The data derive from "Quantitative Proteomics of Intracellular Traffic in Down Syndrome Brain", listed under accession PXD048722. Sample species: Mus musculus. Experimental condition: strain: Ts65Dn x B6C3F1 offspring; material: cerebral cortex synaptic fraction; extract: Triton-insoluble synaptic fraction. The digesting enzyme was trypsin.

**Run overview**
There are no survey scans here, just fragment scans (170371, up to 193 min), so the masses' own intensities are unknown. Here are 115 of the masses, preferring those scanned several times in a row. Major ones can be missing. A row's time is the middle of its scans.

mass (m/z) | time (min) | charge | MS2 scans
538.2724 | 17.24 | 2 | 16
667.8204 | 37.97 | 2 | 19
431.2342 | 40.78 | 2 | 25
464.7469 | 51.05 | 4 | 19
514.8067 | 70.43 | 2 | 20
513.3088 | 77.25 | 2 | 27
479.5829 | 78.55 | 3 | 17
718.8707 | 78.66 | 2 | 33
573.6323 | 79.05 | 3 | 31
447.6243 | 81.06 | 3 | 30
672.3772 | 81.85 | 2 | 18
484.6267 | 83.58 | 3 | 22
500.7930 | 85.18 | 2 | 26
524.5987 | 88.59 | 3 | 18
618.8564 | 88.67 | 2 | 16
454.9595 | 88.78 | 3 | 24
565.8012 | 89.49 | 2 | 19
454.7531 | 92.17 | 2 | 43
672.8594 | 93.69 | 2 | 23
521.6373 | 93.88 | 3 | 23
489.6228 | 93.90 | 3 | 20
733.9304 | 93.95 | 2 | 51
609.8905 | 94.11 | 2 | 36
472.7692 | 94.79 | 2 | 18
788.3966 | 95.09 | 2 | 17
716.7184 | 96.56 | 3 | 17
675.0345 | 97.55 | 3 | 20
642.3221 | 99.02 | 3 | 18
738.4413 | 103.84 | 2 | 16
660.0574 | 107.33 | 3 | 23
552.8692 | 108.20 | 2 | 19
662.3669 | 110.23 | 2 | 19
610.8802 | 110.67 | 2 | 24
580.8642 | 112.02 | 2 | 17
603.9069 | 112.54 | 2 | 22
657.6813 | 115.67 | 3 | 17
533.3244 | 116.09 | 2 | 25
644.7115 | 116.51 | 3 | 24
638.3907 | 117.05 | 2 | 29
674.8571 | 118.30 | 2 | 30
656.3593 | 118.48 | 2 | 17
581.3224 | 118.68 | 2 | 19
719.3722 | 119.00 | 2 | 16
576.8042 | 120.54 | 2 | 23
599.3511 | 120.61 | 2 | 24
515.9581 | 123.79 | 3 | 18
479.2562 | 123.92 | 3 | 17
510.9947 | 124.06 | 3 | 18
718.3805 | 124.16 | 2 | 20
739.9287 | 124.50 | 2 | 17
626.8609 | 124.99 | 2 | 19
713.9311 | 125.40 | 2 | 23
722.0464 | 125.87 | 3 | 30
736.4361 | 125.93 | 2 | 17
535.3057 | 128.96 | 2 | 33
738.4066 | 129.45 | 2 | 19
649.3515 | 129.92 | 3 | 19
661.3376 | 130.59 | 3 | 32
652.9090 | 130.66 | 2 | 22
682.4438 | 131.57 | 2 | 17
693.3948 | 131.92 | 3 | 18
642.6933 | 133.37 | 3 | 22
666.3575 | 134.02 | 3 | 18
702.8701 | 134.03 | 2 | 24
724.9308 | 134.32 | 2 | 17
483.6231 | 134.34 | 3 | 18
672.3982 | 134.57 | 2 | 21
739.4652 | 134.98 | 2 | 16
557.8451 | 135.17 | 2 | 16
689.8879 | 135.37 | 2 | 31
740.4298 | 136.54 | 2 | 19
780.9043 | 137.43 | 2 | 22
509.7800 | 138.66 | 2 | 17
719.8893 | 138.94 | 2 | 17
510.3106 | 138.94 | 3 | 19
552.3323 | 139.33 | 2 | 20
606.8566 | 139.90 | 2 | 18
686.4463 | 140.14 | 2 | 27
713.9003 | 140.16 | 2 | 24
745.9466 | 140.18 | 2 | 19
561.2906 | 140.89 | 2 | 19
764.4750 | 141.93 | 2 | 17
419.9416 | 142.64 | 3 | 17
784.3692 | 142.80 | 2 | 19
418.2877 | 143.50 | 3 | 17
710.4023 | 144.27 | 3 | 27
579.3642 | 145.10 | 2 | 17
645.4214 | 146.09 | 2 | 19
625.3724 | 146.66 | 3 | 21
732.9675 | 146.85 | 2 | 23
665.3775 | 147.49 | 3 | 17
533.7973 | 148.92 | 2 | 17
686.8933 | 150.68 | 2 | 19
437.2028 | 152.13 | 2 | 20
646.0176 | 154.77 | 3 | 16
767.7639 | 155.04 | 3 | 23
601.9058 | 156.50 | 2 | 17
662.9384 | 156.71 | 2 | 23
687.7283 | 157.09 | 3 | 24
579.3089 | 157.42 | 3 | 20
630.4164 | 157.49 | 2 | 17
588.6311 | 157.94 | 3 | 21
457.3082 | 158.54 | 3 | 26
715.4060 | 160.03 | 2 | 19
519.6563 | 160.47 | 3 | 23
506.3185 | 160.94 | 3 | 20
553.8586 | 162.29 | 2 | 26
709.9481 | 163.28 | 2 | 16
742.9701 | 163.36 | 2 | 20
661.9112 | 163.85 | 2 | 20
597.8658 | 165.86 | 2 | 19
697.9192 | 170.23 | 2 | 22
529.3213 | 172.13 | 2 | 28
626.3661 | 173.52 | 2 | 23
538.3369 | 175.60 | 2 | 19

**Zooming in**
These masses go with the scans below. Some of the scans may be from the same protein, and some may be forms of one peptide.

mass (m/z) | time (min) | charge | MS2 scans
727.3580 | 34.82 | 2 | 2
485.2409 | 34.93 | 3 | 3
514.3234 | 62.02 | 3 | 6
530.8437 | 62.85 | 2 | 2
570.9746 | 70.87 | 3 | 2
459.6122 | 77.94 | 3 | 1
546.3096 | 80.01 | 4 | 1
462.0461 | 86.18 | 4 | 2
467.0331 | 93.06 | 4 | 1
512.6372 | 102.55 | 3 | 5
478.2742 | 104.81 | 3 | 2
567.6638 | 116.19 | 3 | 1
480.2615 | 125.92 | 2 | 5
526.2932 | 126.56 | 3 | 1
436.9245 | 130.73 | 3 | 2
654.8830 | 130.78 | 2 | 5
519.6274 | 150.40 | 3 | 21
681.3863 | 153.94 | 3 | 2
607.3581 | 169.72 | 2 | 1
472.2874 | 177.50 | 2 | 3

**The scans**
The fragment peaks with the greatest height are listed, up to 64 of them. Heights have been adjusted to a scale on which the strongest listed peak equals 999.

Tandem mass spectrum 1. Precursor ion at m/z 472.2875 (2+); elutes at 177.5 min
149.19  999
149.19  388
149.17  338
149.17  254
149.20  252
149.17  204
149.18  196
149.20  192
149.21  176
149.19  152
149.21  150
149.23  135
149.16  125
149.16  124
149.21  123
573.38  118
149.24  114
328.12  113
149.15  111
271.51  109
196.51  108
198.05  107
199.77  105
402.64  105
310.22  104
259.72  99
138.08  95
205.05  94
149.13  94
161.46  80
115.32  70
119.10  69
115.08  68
Interpreted peaks: none made
Leading candidate: unknown

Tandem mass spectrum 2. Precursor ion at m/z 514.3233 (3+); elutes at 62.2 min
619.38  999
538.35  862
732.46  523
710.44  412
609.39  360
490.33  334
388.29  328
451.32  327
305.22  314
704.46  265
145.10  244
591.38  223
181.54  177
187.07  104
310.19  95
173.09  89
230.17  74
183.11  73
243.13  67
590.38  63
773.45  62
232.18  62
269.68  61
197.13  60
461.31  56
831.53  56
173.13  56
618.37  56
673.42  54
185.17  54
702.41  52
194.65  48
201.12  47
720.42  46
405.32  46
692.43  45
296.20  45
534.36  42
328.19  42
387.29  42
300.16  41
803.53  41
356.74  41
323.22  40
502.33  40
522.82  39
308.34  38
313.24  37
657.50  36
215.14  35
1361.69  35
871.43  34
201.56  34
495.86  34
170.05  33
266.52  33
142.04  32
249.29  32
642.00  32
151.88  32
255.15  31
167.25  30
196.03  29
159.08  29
Interpreted peaks: int(TA-CO) = 145.10 | int(AS) = 159.08 | int(TA) = 173.09 | int(VT-CO) = 173.13 | int(VT-H2O) = 183.11 | int(GE) = 187.07 | int(VT) = 201.12 | int(EL-CO) = 215.14 | int(EL) = 243.13 | y2++ = 269.68 | y3-H2O++ = 296.20 | int(GEL) = 300.16 | whole tag = 305.22 | b3++ = 310.19 | a1 = 405.32 | y1 = 451.32 | b2 = 490.33 | y2 = 538.35 | a3 = 591.38 | y3 = 609.39 | b3 = 619.38 | y4-H2O = 692.43 | a4 = 704.46 | y4 = 710.44 | b4 = 732.46 | a5 = 803.53 | b5 = 831.53
Leading candidate: K[TMTpro]GELVTASK[TMTpro]
Reliability: very likely, 95%
From: a variant or close relative of Alpha-adducin (Add1, Q9QYC0)

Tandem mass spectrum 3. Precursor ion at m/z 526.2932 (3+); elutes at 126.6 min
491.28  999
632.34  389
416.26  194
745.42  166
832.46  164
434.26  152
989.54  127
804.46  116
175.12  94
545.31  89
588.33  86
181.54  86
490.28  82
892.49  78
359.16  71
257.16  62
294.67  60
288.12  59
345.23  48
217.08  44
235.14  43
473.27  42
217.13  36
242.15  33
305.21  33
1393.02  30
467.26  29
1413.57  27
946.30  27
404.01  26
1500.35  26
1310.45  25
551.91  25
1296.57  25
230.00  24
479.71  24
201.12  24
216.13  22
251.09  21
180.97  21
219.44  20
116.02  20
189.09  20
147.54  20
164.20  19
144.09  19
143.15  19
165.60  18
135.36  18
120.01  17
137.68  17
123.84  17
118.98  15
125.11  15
Interpreted peaks: y1 = 175.12 | int(SE-CO) = 189.09 | int(IS) = 201.12 | int(SE) = 217.08 | int(AAV) = 242.15 | y2-NH3 = 257.16 | int(SEA) = 288.12 | whole tag = 305.21 | y3 = 345.23 | int(SEAA) = 359.16 | y4 = 416.26 | b1 = 434.26 | b2-H2O = 473.27 | b2 = 491.28 | y5 = 545.31 | b3 = 588.33 | y6 = 632.34 | y7 = 745.42 | a5 = 804.46 | b5 = 832.46 | y8 = 892.49 | y9 = 989.54
Leading candidate: [TMTpro]-EGPPFISEAAVR
Reliability: near certain, 99%
From: ER membrane protein complex subunit 6 (Emc6, Q9CQW0)

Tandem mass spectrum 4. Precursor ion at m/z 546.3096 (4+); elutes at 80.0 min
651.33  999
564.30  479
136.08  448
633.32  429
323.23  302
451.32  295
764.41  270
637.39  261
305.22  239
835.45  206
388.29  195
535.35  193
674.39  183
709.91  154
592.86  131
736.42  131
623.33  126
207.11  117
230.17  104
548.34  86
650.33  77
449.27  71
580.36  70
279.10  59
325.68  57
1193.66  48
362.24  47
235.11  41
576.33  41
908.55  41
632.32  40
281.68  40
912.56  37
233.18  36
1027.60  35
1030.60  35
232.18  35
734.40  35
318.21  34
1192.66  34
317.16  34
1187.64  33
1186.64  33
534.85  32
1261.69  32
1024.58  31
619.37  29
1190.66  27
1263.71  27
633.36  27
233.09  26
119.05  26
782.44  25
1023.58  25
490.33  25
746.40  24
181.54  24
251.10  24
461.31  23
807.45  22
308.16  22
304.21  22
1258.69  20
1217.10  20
Interpreted peaks: imm Y = 136.08 | int(AY-CO) = 207.11 | int(AY) = 235.11 | int(YD-CO) = 251.10 | int(YD) = 279.10 | y2-H2O++ = 281.68 | whole tag = 305.22 | b1 = 362.24 | b2 = 449.27 | y1 = 451.32 | int(K[TMTpro]G) = 490.33 | y4++ = 535.35 | int(DK[TMTpro]) = 548.34 | b3 = 564.30 | y2 = 580.36 | y5++ = 592.86 | y3-H2O = 619.37 | a4 = 623.33 | b4-H2O = 633.32 | y3 = 637.39 | b4 = 651.33 | y6++ = 674.39 | y7++ = 709.91 | int(DK[TMTpro]GE) = 734.40 | a5 = 736.42 | b5-H2O = 746.40 | b5 = 764.41 | int(AYDK[TMTpro]) = 782.44 | a6 = 807.45 | b6 = 835.45
Leading candidate: [TMTpro]-GSDSIAYDK[TMTpro]GEK[TMTpro]
Reliability: near certain, 99%
From: Alpha-adducin (Add1, Q9QYC0)

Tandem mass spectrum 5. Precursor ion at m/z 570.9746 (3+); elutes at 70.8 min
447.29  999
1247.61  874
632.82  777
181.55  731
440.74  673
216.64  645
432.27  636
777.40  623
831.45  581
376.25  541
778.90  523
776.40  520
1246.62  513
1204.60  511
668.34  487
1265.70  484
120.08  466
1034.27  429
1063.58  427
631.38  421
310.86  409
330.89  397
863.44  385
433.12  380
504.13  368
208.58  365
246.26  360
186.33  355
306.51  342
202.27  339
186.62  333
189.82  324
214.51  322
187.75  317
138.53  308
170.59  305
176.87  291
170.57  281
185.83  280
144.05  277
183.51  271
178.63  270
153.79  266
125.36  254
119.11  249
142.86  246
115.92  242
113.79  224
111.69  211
Interpreted peaks: imm F = 120.08 | y3++ = 216.64 | b1 = 376.25 | y3 = 432.27 | y7++ = 440.74 | b2 = 447.29 | b4 = 631.38 | y11++ = 632.82 | y12++ = 668.34 | b6 = 831.45 | y7-NH3 = 863.44 | y11-H2O = 1246.62 | y11-NH3 = 1247.61
Leading candidate: [TMTpro]-AAPSAEFSVDRTR
Reliability: very likely, 90%
From: Spondin-1 (Spon1, Q8VCC9)

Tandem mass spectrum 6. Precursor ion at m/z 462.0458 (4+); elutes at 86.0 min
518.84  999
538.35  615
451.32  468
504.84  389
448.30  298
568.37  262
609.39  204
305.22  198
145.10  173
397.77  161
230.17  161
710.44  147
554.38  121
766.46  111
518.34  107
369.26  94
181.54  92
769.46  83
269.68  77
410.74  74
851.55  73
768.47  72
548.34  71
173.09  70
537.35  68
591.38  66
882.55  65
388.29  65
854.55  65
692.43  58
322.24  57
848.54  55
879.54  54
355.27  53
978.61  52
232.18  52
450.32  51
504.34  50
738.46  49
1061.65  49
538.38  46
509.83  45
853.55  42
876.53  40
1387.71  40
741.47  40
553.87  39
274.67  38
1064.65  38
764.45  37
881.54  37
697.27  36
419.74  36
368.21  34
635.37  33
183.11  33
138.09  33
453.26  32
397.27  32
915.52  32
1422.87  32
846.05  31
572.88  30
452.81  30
Against scan 2, the neutral mass is about 304.21 Da heavier. The peaks in common include that scan's y1, y2, y2++, y3 and y4.
Interpreted peaks: int(TA-CO) = 145.10 | int(TA) = 173.09 | y2++ = 269.68 | whole tag = 305.22 | b1++ = 369.26 | b2++ = 397.77 | y1 = 451.32 | b4-H2O++ = 509.83 | b4++ = 518.84 | y2 = 538.35 | b5++ = 568.37 | y3-H2O = 591.38 | y3 = 609.39 | y4-H2O = 692.43 | y4 = 710.44
Leading candidate: [TMTpro]-K[TMTpro]GELVTASK[TMTpro]
Reliability: near certain, 99%
From: a variant or close relative of Alpha-adducin (Add1, Q9QYC0)

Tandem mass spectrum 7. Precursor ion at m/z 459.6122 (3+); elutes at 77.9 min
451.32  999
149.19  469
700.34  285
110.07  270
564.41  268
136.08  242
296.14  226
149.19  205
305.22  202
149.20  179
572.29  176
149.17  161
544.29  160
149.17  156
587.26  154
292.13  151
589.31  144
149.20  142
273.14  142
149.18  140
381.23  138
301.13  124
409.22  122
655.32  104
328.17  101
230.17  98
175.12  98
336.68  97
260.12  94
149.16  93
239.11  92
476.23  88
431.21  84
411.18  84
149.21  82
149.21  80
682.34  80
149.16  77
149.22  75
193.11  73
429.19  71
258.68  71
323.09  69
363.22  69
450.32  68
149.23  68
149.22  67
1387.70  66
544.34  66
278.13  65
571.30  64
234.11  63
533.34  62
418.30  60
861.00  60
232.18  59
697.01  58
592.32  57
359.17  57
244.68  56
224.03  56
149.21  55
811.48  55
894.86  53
Interpreted peaks: imm H = 110.07 | imm Y = 136.08 | int(GTH-H2O) = 278.13 | int(GTH) = 296.14 | whole tag = 305.22 | a4 = 381.23 | b4 = 409.22 | int(HYQ) = 429.19 | y1 = 451.32 | a5 = 544.29 | y2 = 564.41 | b5 = 572.29 | b6-H2O = 682.34 | b6 = 700.34
Leading candidate: LGTHYQIIK[TMTpro]
Reliability: near certain, 99%
From: Protein O-glucosyltransferase 1 (Poglut1, Q8BYB9)

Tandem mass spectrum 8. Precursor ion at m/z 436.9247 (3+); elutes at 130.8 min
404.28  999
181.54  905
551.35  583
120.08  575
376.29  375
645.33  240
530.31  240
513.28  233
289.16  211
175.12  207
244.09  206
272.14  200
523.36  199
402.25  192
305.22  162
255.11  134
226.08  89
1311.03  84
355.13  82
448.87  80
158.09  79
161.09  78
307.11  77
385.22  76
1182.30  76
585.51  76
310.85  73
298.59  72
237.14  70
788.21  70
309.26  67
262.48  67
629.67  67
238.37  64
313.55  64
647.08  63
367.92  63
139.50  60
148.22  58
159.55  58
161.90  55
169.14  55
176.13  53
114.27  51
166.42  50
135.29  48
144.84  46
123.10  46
Interpreted peaks: imm F = 120.08 | y1-NH3 = 158.09 | y1 = 175.12 | int(DQ) = 244.09 | y2-NH3 = 272.14 | y2 = 289.16 | whole tag = 305.22 | a1 = 376.29 | y3-NH3 = 385.22 | y3 = 402.25 | b1 = 404.28 | y4-NH3 = 513.28 | a2 = 523.36 | y4 = 530.31 | b2 = 551.35 | y5 = 645.33
Leading candidate: [TMTpro]-VFLDQINR
Reliability: near certain, 99%
From: Protein O-glucosyltransferase 1 (Poglut1, Q8BYB9)

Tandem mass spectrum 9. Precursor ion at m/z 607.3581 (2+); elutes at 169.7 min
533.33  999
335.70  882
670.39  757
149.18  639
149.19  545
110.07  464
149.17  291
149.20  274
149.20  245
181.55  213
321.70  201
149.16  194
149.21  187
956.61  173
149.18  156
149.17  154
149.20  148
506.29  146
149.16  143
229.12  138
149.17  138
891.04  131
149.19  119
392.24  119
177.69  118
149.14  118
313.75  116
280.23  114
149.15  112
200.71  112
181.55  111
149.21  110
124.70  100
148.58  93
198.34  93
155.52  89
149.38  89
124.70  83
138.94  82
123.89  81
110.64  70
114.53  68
Interpreted peaks: none made
Leading candidate: unassigned

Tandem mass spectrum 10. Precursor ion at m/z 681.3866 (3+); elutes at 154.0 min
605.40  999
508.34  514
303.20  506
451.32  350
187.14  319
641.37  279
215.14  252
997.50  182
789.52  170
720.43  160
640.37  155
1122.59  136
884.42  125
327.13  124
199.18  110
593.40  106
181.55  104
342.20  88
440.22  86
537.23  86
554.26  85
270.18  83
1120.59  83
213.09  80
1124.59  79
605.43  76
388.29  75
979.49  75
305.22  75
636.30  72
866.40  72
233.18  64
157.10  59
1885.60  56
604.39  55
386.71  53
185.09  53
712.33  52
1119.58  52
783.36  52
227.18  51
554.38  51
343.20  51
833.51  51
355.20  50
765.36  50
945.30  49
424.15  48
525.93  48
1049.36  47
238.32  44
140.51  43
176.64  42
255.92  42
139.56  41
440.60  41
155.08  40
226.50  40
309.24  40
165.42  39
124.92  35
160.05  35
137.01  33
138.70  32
Interpreted peaks: int(GP) = 155.08 | int(PD-CO) = 185.09 | a2 = 187.14 | int(LL-CO) = 199.18 | int(PD) = 213.09 | b2 = 215.14 | int(LL) = 227.18 | y3++ = 303.20 | whole tag = 305.22 | int(PDN) = 327.13 | int(LLD) = 342.20 | int(LASA) = 343.20 | b4-H2O = 355.20 | int(PDNL) = 440.22 | y1 = 451.32 | y2 = 508.34 | y3 = 605.40 | y4 = 720.43 | y5 = 833.51 | b10-H2O = 866.40 | b10 = 884.42 | b11-H2O = 979.49 | b11 = 997.50
Leading candidate: TLASAGGPDNLVLLDPGK[TMTpro]
Reliability: very likely, 90%
From: Alpha-adducin (Add1, Q9QYC0)

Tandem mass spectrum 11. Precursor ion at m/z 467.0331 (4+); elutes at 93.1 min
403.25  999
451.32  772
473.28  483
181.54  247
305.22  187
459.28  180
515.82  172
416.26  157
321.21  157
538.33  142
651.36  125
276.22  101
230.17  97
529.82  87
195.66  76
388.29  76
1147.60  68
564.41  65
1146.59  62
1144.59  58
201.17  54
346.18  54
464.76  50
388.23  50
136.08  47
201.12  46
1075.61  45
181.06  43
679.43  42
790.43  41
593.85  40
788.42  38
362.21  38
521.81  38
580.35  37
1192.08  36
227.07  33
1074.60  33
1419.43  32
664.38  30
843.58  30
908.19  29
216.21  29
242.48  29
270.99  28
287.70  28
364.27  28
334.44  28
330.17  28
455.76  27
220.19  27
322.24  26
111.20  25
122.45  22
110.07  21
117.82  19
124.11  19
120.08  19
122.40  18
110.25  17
Interpreted peaks: b2++ = 287.70 | whole tag = 305.22 | b4++ = 416.26 | y1 = 451.32 | b5-NH3++ = 464.76 | b5++ = 473.28 | b6++ = 529.82 | y2 = 564.41 | b7++ = 593.85 | b8++ = 651.36 | y3 = 679.43
Leading candidate: [TMTpro]-IREQNLQDIK[TMTpro]
Reliability: near certain, 99%
From: Alpha-adducin (Add1, Q9QYC0)

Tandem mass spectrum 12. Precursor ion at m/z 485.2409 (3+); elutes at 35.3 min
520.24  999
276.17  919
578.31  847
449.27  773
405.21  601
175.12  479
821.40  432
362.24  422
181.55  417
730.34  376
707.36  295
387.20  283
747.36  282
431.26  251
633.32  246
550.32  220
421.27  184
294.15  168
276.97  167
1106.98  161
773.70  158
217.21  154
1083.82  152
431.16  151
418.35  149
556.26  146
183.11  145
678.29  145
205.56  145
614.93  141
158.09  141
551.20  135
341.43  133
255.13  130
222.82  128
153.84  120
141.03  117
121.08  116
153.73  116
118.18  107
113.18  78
Interpreted peaks: y1-NH3 = 158.09 | y1 = 175.12 | y2 = 276.17 | b1 = 362.24 | y3-H2O = 387.20 | y3 = 405.21 | a2 = 421.27 | b2-H2O = 431.26 | b2 = 449.27 | y4 = 520.24 | a3 = 550.32 | b3 = 578.31 | y5 = 633.32 | b4 = 707.36 | y6-NH3 = 730.34 | y6 = 747.36 | b5 = 821.40
Leading candidate: [TMTpro]-GSEENLDETR
Reliability: near certain, 99%
From: Alpha-adducin (Add1, Q9QYC0)

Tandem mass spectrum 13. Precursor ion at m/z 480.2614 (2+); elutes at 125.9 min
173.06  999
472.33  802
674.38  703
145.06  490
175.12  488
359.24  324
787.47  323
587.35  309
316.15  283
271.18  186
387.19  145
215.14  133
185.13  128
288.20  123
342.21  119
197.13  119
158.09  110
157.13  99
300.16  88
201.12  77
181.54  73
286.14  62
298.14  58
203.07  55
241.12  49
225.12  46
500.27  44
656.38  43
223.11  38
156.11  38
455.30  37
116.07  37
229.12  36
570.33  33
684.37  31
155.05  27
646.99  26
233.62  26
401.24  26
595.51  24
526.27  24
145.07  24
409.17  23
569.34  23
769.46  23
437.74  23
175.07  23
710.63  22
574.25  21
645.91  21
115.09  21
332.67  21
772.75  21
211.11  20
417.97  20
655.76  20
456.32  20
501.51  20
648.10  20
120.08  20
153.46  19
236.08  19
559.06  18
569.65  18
Interpreted peaks: y1-NH3 = 158.09 | y1 = 175.12 | a2 = 201.12 | b2-H2O = 211.11 | b2 = 229.12 | b3-H2O = 298.14 | b3 = 316.15 | b4 = 387.19 | b5 = 500.27
Leading candidate: [Acetyl]-SVSALSPTR
Reliability: near certain, 98%
From: Cytochrome P450 4A10 (Cyp4a10, O88833)

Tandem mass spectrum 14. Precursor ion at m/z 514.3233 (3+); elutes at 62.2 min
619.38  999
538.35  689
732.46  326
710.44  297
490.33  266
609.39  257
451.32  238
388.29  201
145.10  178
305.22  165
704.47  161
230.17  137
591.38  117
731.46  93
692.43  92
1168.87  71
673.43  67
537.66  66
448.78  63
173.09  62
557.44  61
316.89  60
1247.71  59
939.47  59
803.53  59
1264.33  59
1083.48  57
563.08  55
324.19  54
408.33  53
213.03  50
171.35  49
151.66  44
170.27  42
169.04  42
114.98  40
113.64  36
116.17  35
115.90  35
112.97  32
Same precursor as scan 2 and at about the same time. Recurring here: scan 2's b2, b3, b4, y1, y2, y3 and y4.
Interpreted peaks: int(TA-CO) = 145.10 | int(TA) = 173.09 | whole tag = 305.22 | y1 = 451.32 | b2 = 490.33 | y2 = 538.35 | a3 = 591.38 | y3 = 609.39 | b3 = 619.38 | y4-H2O = 692.43 | a4 = 704.47 | y4 = 710.44 | b4 = 732.46
Leading candidate: K[TMTpro]GELVTASK[TMTpro]
Reliability: very likely, 95%
From: a variant or close relative of Alpha-adducin (Add1, Q9QYC0)

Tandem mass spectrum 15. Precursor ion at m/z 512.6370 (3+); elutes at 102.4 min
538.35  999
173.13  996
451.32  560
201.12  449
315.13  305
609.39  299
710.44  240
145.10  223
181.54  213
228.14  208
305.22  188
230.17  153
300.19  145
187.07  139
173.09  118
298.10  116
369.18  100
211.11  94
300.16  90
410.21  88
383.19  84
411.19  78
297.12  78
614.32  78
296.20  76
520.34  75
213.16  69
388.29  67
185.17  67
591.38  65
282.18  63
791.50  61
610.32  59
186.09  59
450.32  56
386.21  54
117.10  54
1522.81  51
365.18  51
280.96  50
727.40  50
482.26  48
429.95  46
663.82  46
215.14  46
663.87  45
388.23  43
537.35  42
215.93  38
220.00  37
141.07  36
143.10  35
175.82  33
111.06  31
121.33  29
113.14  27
Interpreted peaks: int(TA-CO) = 145.10 | int(TA) = 173.09 | a2 = 173.13 | int(LV-CO) = 185.17 | int(QG) = 186.09 | int(GE) = 187.07 | b2 = 201.12 | int(LV) = 213.16 | int(VQ) = 228.14 | b3-H2O = 282.18 | int(QGE-H2O) = 297.12 | int(GEL) = 300.16 | b3 = 300.19 | whole tag = 305.22 | int(QGE) = 315.13 | y1 = 451.32 | y2-H2O = 520.34 | y2 = 538.35 | y3-H2O = 591.38 | y3 = 609.39 | b6 = 614.32 | y4 = 710.44 | b7 = 727.40 | y5-H2O = 791.50
Leading candidate: SLVQGELVTASK[TMTpro]
Reliability: near certain, 99%
From: Alpha-adducin (Add1, Q9QYC0)

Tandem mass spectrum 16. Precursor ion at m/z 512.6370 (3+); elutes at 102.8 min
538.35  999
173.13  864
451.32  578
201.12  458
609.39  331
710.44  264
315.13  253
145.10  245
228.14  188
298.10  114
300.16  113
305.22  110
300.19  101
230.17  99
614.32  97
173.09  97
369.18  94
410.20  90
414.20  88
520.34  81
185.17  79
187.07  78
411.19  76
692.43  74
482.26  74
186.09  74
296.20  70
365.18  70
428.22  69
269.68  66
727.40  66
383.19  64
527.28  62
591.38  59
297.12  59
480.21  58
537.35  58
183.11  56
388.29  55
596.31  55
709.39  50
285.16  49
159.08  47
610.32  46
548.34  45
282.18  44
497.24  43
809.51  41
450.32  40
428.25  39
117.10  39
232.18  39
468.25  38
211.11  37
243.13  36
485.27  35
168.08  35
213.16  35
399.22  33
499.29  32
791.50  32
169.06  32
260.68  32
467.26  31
Same precursor as scan 15 and at about the same time. The peaks in common include that scan's b2, b3, b6, b7, y1, y2, y3 and y4.
Interpreted peaks: int(TA-CO) = 145.10 | int(AS) = 159.08 | int(GE-H2O) = 169.06 | int(TA) = 173.09 | a2 = 173.13 | b2-H2O = 183.11 | int(LV-CO) = 185.17 | int(QG) = 186.09 | int(GE) = 187.07 | b2 = 201.12 | int(LV) = 213.16 | int(VQ) = 228.14 | int(EL) = 243.13 | y2-H2O++ = 260.68 | y2++ = 269.68 | b3-H2O = 282.18 | int(VQG) = 285.16 | y3-H2O++ = 296.20 | int(QGE-H2O) = 297.12 | int(GEL) = 300.16 | b3 = 300.19 | whole tag = 305.22 | int(QGE) = 315.13 | int(GELV) = 399.22 | int(VQGE) = 414.20 | int(QGEL) = 428.22 | b4 = 428.25 | y1 = 451.32 | b5-H2O = 467.26 | b5-NH3 = 468.25 | b5 = 485.27 | y2-H2O = 520.34 | y2 = 538.35 | y3-H2O = 591.38 | b6-H2O = 596.31 | y3 = 609.39 | b6 = 614.32 | y4-H2O = 692.43 | b7-H2O = 709.39 | y4 = 710.44 | b7 = 727.40 | y5-H2O = 791.50 | y5 = 809.51
Leading candidate: SLVQGELVTASK[TMTpro]
Reliability: near certain, 99%
From: Alpha-adducin (Add1, Q9QYC0)

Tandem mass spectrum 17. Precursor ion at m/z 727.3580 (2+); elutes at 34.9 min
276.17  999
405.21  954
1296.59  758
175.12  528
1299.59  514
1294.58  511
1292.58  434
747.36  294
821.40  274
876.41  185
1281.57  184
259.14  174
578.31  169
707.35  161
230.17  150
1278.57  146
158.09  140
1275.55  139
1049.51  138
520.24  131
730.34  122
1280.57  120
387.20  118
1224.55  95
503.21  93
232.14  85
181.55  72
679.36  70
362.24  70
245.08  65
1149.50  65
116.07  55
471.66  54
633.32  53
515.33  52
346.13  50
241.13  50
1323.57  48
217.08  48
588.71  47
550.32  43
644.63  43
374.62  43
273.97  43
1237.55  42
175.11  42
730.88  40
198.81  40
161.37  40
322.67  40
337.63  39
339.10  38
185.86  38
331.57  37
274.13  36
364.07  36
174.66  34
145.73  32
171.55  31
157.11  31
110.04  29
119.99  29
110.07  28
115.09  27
Same neutral mass as scan 12, in a different charge state and at about the same time. Shared peaks include scan 12's b4, b5, y1, y2, y3, y4, y5 and y6.
Interpreted peaks: y1-H2O = 157.11 | y1-NH3 = 158.09 | y1 = 175.12 | int(SE) = 217.08 | int(DE) = 245.08 | y2-NH3 = 259.14 | y2 = 276.17 | int(SEE) = 346.13 | b1 = 362.24 | y3-H2O = 387.20 | y3 = 405.21 | y4-NH3 = 503.21 | y4 = 520.24 | a3 = 550.32 | b3 = 578.31 | y5 = 633.32 | a4 = 679.36 | b4 = 707.35 | y6-NH3 = 730.34 | y6 = 747.36 | b5 = 821.40 | y7 = 876.41 | b7 = 1049.51
Leading candidate: [TMTpro]-GSEENLDETR
Reliability: near certain, 99%
From: Alpha-adducin (Add1, Q9QYC0)

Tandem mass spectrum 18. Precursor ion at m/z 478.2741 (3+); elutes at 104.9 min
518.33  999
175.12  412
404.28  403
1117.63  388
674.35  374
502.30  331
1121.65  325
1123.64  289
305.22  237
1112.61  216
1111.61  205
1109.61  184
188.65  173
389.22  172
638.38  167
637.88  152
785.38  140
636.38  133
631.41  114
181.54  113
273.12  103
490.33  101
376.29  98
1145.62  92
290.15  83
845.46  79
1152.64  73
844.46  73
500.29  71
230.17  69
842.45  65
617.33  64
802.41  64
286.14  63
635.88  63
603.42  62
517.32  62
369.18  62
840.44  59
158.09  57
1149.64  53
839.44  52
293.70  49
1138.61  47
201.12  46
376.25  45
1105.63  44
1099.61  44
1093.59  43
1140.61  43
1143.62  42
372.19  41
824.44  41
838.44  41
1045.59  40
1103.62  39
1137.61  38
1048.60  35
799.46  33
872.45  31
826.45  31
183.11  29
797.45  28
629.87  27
Interpreted peaks: y1-NH3 = 158.09 | y1 = 175.12 | y2-NH3 = 273.12 | int(GDI) = 286.14 | y2 = 290.15 | whole tag = 305.22 | y3-NH3 = 372.19 | a1 = 376.29 | y3 = 389.22 | b1 = 404.28 | a2 = 490.33 | y4 = 502.30 | b2 = 518.33 | a3 = 603.42 | y5 = 617.33 | b3 = 631.41 | y6 = 674.35 | y7-NH3 = 785.38 | y7 = 802.41
Leading candidate: [TMTpro]-VNLQGDIVDR
Reliability: near certain, 99%
From: Alpha-adducin (Add1, Q9QYC0)

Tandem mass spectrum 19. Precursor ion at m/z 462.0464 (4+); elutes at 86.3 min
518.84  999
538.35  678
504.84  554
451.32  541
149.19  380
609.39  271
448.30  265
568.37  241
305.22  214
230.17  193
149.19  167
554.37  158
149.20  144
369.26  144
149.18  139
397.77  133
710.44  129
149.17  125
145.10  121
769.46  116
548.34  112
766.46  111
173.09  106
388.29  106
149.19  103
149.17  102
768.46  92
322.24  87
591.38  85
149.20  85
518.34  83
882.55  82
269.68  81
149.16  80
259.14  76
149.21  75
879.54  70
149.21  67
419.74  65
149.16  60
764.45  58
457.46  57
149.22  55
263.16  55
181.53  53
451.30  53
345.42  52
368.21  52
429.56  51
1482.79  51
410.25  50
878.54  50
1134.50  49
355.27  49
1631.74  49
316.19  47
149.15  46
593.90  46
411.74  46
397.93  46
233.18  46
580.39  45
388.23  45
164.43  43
Same precursor as scan 6 and at about the same time. The peaks in common include that scan's b2++, b4++, b5++, y1, y2, y2++, y3 and y4.
Interpreted peaks: y2++ = 269.68 | whole tag = 305.22 | b1++ = 369.26 | b2++ = 397.77 | y1 = 451.32 | b4++ = 518.84 | y2 = 538.35 | b5++ = 568.37 | y3-H2O = 591.38 | y3 = 609.39 | y4 = 710.44
Leading candidate: [TMTpro]-K[TMTpro]GELVTASK[TMTpro]
Reliability: near certain, 99%
From: a variant or close relative of Alpha-adducin (Add1, Q9QYC0)

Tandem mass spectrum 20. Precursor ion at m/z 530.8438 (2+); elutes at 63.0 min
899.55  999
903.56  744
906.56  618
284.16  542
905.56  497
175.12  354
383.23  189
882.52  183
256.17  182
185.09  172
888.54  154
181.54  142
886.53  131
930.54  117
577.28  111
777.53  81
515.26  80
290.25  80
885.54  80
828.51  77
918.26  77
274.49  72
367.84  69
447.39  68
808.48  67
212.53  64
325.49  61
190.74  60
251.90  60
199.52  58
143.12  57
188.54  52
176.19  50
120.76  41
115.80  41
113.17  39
Interpreted peaks: y1 = 175.12 | b2 = 185.09 | a3 = 256.17 | b3 = 284.16 | b4 = 383.23 | y4 = 777.53
Leading candidate: [Acetyl]-AAVVAK[TMTpro]R
Reliability: very likely, 95%
From: ER membrane protein complex subunit 6 (Emc6, Q9CQW0)

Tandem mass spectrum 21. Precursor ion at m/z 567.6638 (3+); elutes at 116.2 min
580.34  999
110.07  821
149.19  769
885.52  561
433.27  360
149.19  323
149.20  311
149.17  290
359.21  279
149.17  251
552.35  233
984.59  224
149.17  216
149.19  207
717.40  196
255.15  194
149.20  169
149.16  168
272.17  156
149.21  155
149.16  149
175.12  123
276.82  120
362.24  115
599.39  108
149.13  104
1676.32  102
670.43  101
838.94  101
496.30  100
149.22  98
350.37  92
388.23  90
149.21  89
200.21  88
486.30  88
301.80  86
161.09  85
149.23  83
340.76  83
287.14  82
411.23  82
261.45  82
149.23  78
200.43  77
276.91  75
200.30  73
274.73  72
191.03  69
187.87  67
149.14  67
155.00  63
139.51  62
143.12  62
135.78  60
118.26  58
Interpreted peaks: imm H = 110.07 | y1 = 175.12 | y2-NH3 = 255.15 | y2 = 272.17 | int(SQA) = 287.14 | b4++ = 359.21 | b1 = 362.24 | b2 = 433.27 | y4 = 486.30 | a3 = 552.35 | b3 = 580.34 | y5 = 599.39 | y6 = 670.43 | b4 = 717.40 | y8 = 885.52 | y9 = 984.59
Leading candidate: [TMTpro]-GAFHVSQAILTPR
Reliability: near certain, 99%
From: PI-PLC X domain-containing protein 2 (Plcxd2, B2RXA1)

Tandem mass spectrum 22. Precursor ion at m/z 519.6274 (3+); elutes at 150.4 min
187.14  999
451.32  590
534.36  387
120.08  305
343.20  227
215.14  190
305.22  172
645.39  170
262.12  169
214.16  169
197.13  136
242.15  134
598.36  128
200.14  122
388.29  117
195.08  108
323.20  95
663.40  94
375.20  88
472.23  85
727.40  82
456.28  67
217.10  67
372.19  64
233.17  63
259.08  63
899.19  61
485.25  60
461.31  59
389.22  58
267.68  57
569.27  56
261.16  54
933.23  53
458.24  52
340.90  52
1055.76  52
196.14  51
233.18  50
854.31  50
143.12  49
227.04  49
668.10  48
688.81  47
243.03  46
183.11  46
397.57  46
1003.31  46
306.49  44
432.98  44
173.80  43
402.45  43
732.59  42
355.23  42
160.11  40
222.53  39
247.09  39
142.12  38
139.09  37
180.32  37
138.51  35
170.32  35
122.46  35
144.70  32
Interpreted peaks: none made
Leading candidate: unassigned

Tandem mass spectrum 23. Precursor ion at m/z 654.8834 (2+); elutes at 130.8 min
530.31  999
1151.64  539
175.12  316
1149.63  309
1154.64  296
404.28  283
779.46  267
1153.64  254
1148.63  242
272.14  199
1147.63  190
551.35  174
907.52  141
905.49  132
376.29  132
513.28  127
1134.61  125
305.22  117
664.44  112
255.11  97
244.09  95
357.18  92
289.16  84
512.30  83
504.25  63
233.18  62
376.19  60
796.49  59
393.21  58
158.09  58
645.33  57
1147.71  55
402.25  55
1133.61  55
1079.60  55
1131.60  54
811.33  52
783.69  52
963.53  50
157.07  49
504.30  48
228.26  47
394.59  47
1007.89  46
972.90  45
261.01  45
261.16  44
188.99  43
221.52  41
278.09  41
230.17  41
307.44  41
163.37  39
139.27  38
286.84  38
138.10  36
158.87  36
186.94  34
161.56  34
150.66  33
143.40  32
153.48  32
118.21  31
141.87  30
The same neutral mass as scan 8, at another charge and at about the same time. Shared peaks include that scan's b1, b2, y1, y2, y3, y4 and y5.
Interpreted peaks: y1-NH3 = 158.09 | y1 = 175.12 | int(DQ) = 244.09 | int(FL) = 261.16 | y2-NH3 = 272.14 | y2 = 289.16 | whole tag = 305.22 | int(LDQ) = 357.18 | int(FLD) = 376.19 | a1 = 376.29 | y3 = 402.25 | b1 = 404.28 | int(FLDQ) = 504.25 | y4-H2O = 512.30 | y4-NH3 = 513.28 | y4 = 530.31 | b2 = 551.35 | y5 = 645.33 | b3 = 664.44 | b4 = 779.46 | y7 = 905.49 | b5 = 907.52
Leading candidate: [TMTpro]-VFLDQINR
Reliability: near certain, 99%
From: Protein O-glucosyltransferase 1 (Poglut1, Q8BYB9)

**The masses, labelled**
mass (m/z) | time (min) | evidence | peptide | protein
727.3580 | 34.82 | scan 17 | [TMTpro]-GSEENLDETR | Add1
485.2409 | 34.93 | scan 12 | [TMTpro]-GSEENLDETR | Add1
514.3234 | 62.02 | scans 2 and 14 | K[TMTpro]GELVTASK[TMTpro] | a variant or close relative of Add1
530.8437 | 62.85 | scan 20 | [Acetyl]-AAVVAK[TMTpro]R | Emc6
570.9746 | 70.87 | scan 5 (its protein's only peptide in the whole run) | [TMTpro]-AAPSAEFSVDRTR | Spon1 (rests on one peptide)
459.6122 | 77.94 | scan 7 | LGTHYQIIK[TMTpro] | Poglut1
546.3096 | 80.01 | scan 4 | [TMTpro]-GSDSIAYDK[TMTpro]GEK[TMTpro] | Add1
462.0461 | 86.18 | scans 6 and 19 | [TMTpro]-K[TMTpro]GELVTASK[TMTpro] | a variant or close relative of Add1
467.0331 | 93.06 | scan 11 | [TMTpro]-IREQNLQDIK[TMTpro] | Add1
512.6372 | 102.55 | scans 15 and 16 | SLVQGELVTASK[TMTpro] | Add1
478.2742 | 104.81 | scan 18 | [TMTpro]-VNLQGDIVDR | Add1
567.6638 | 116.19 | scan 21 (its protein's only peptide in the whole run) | [TMTpro]-GAFHVSQAILTPR | Plcxd2 (rests on one peptide)
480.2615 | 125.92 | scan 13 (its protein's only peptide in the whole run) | [Acetyl]-SVSALSPTR | Cyp4a10 (rests on one peptide)
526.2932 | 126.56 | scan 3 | [TMTpro]-EGPPFISEAAVR | Emc6
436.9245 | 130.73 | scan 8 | [TMTpro]-VFLDQINR | Poglut1
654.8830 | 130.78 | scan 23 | [TMTpro]-VFLDQINR | Poglut1
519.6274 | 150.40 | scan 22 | unknown | -
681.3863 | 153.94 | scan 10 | TLASAGGPDNLVLLDPGK[TMTpro] | Add1
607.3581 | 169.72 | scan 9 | unknown | -
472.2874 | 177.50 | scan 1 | unknown | -

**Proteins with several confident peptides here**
- Scans 2, 4, 6, 10, 11, 12, 14, 15, 16, 17, 18 and 19: 7 peptides of Alpha-adducin (Add1, Q9QYC0) or of its close relatives.
- Scans 3 and 20: 2 peptides of ER membrane protein complex subunit 6 (Emc6, Q9CQW0). These scans cover residues 2-20 of its 110 residues.
- Scans 7, 8 and 23: 2 peptides of Protein O-glucosyltransferase 1 (Poglut1, Q8BYB9). These scans cover residues 34-41 and 85-93 of its 392 residues.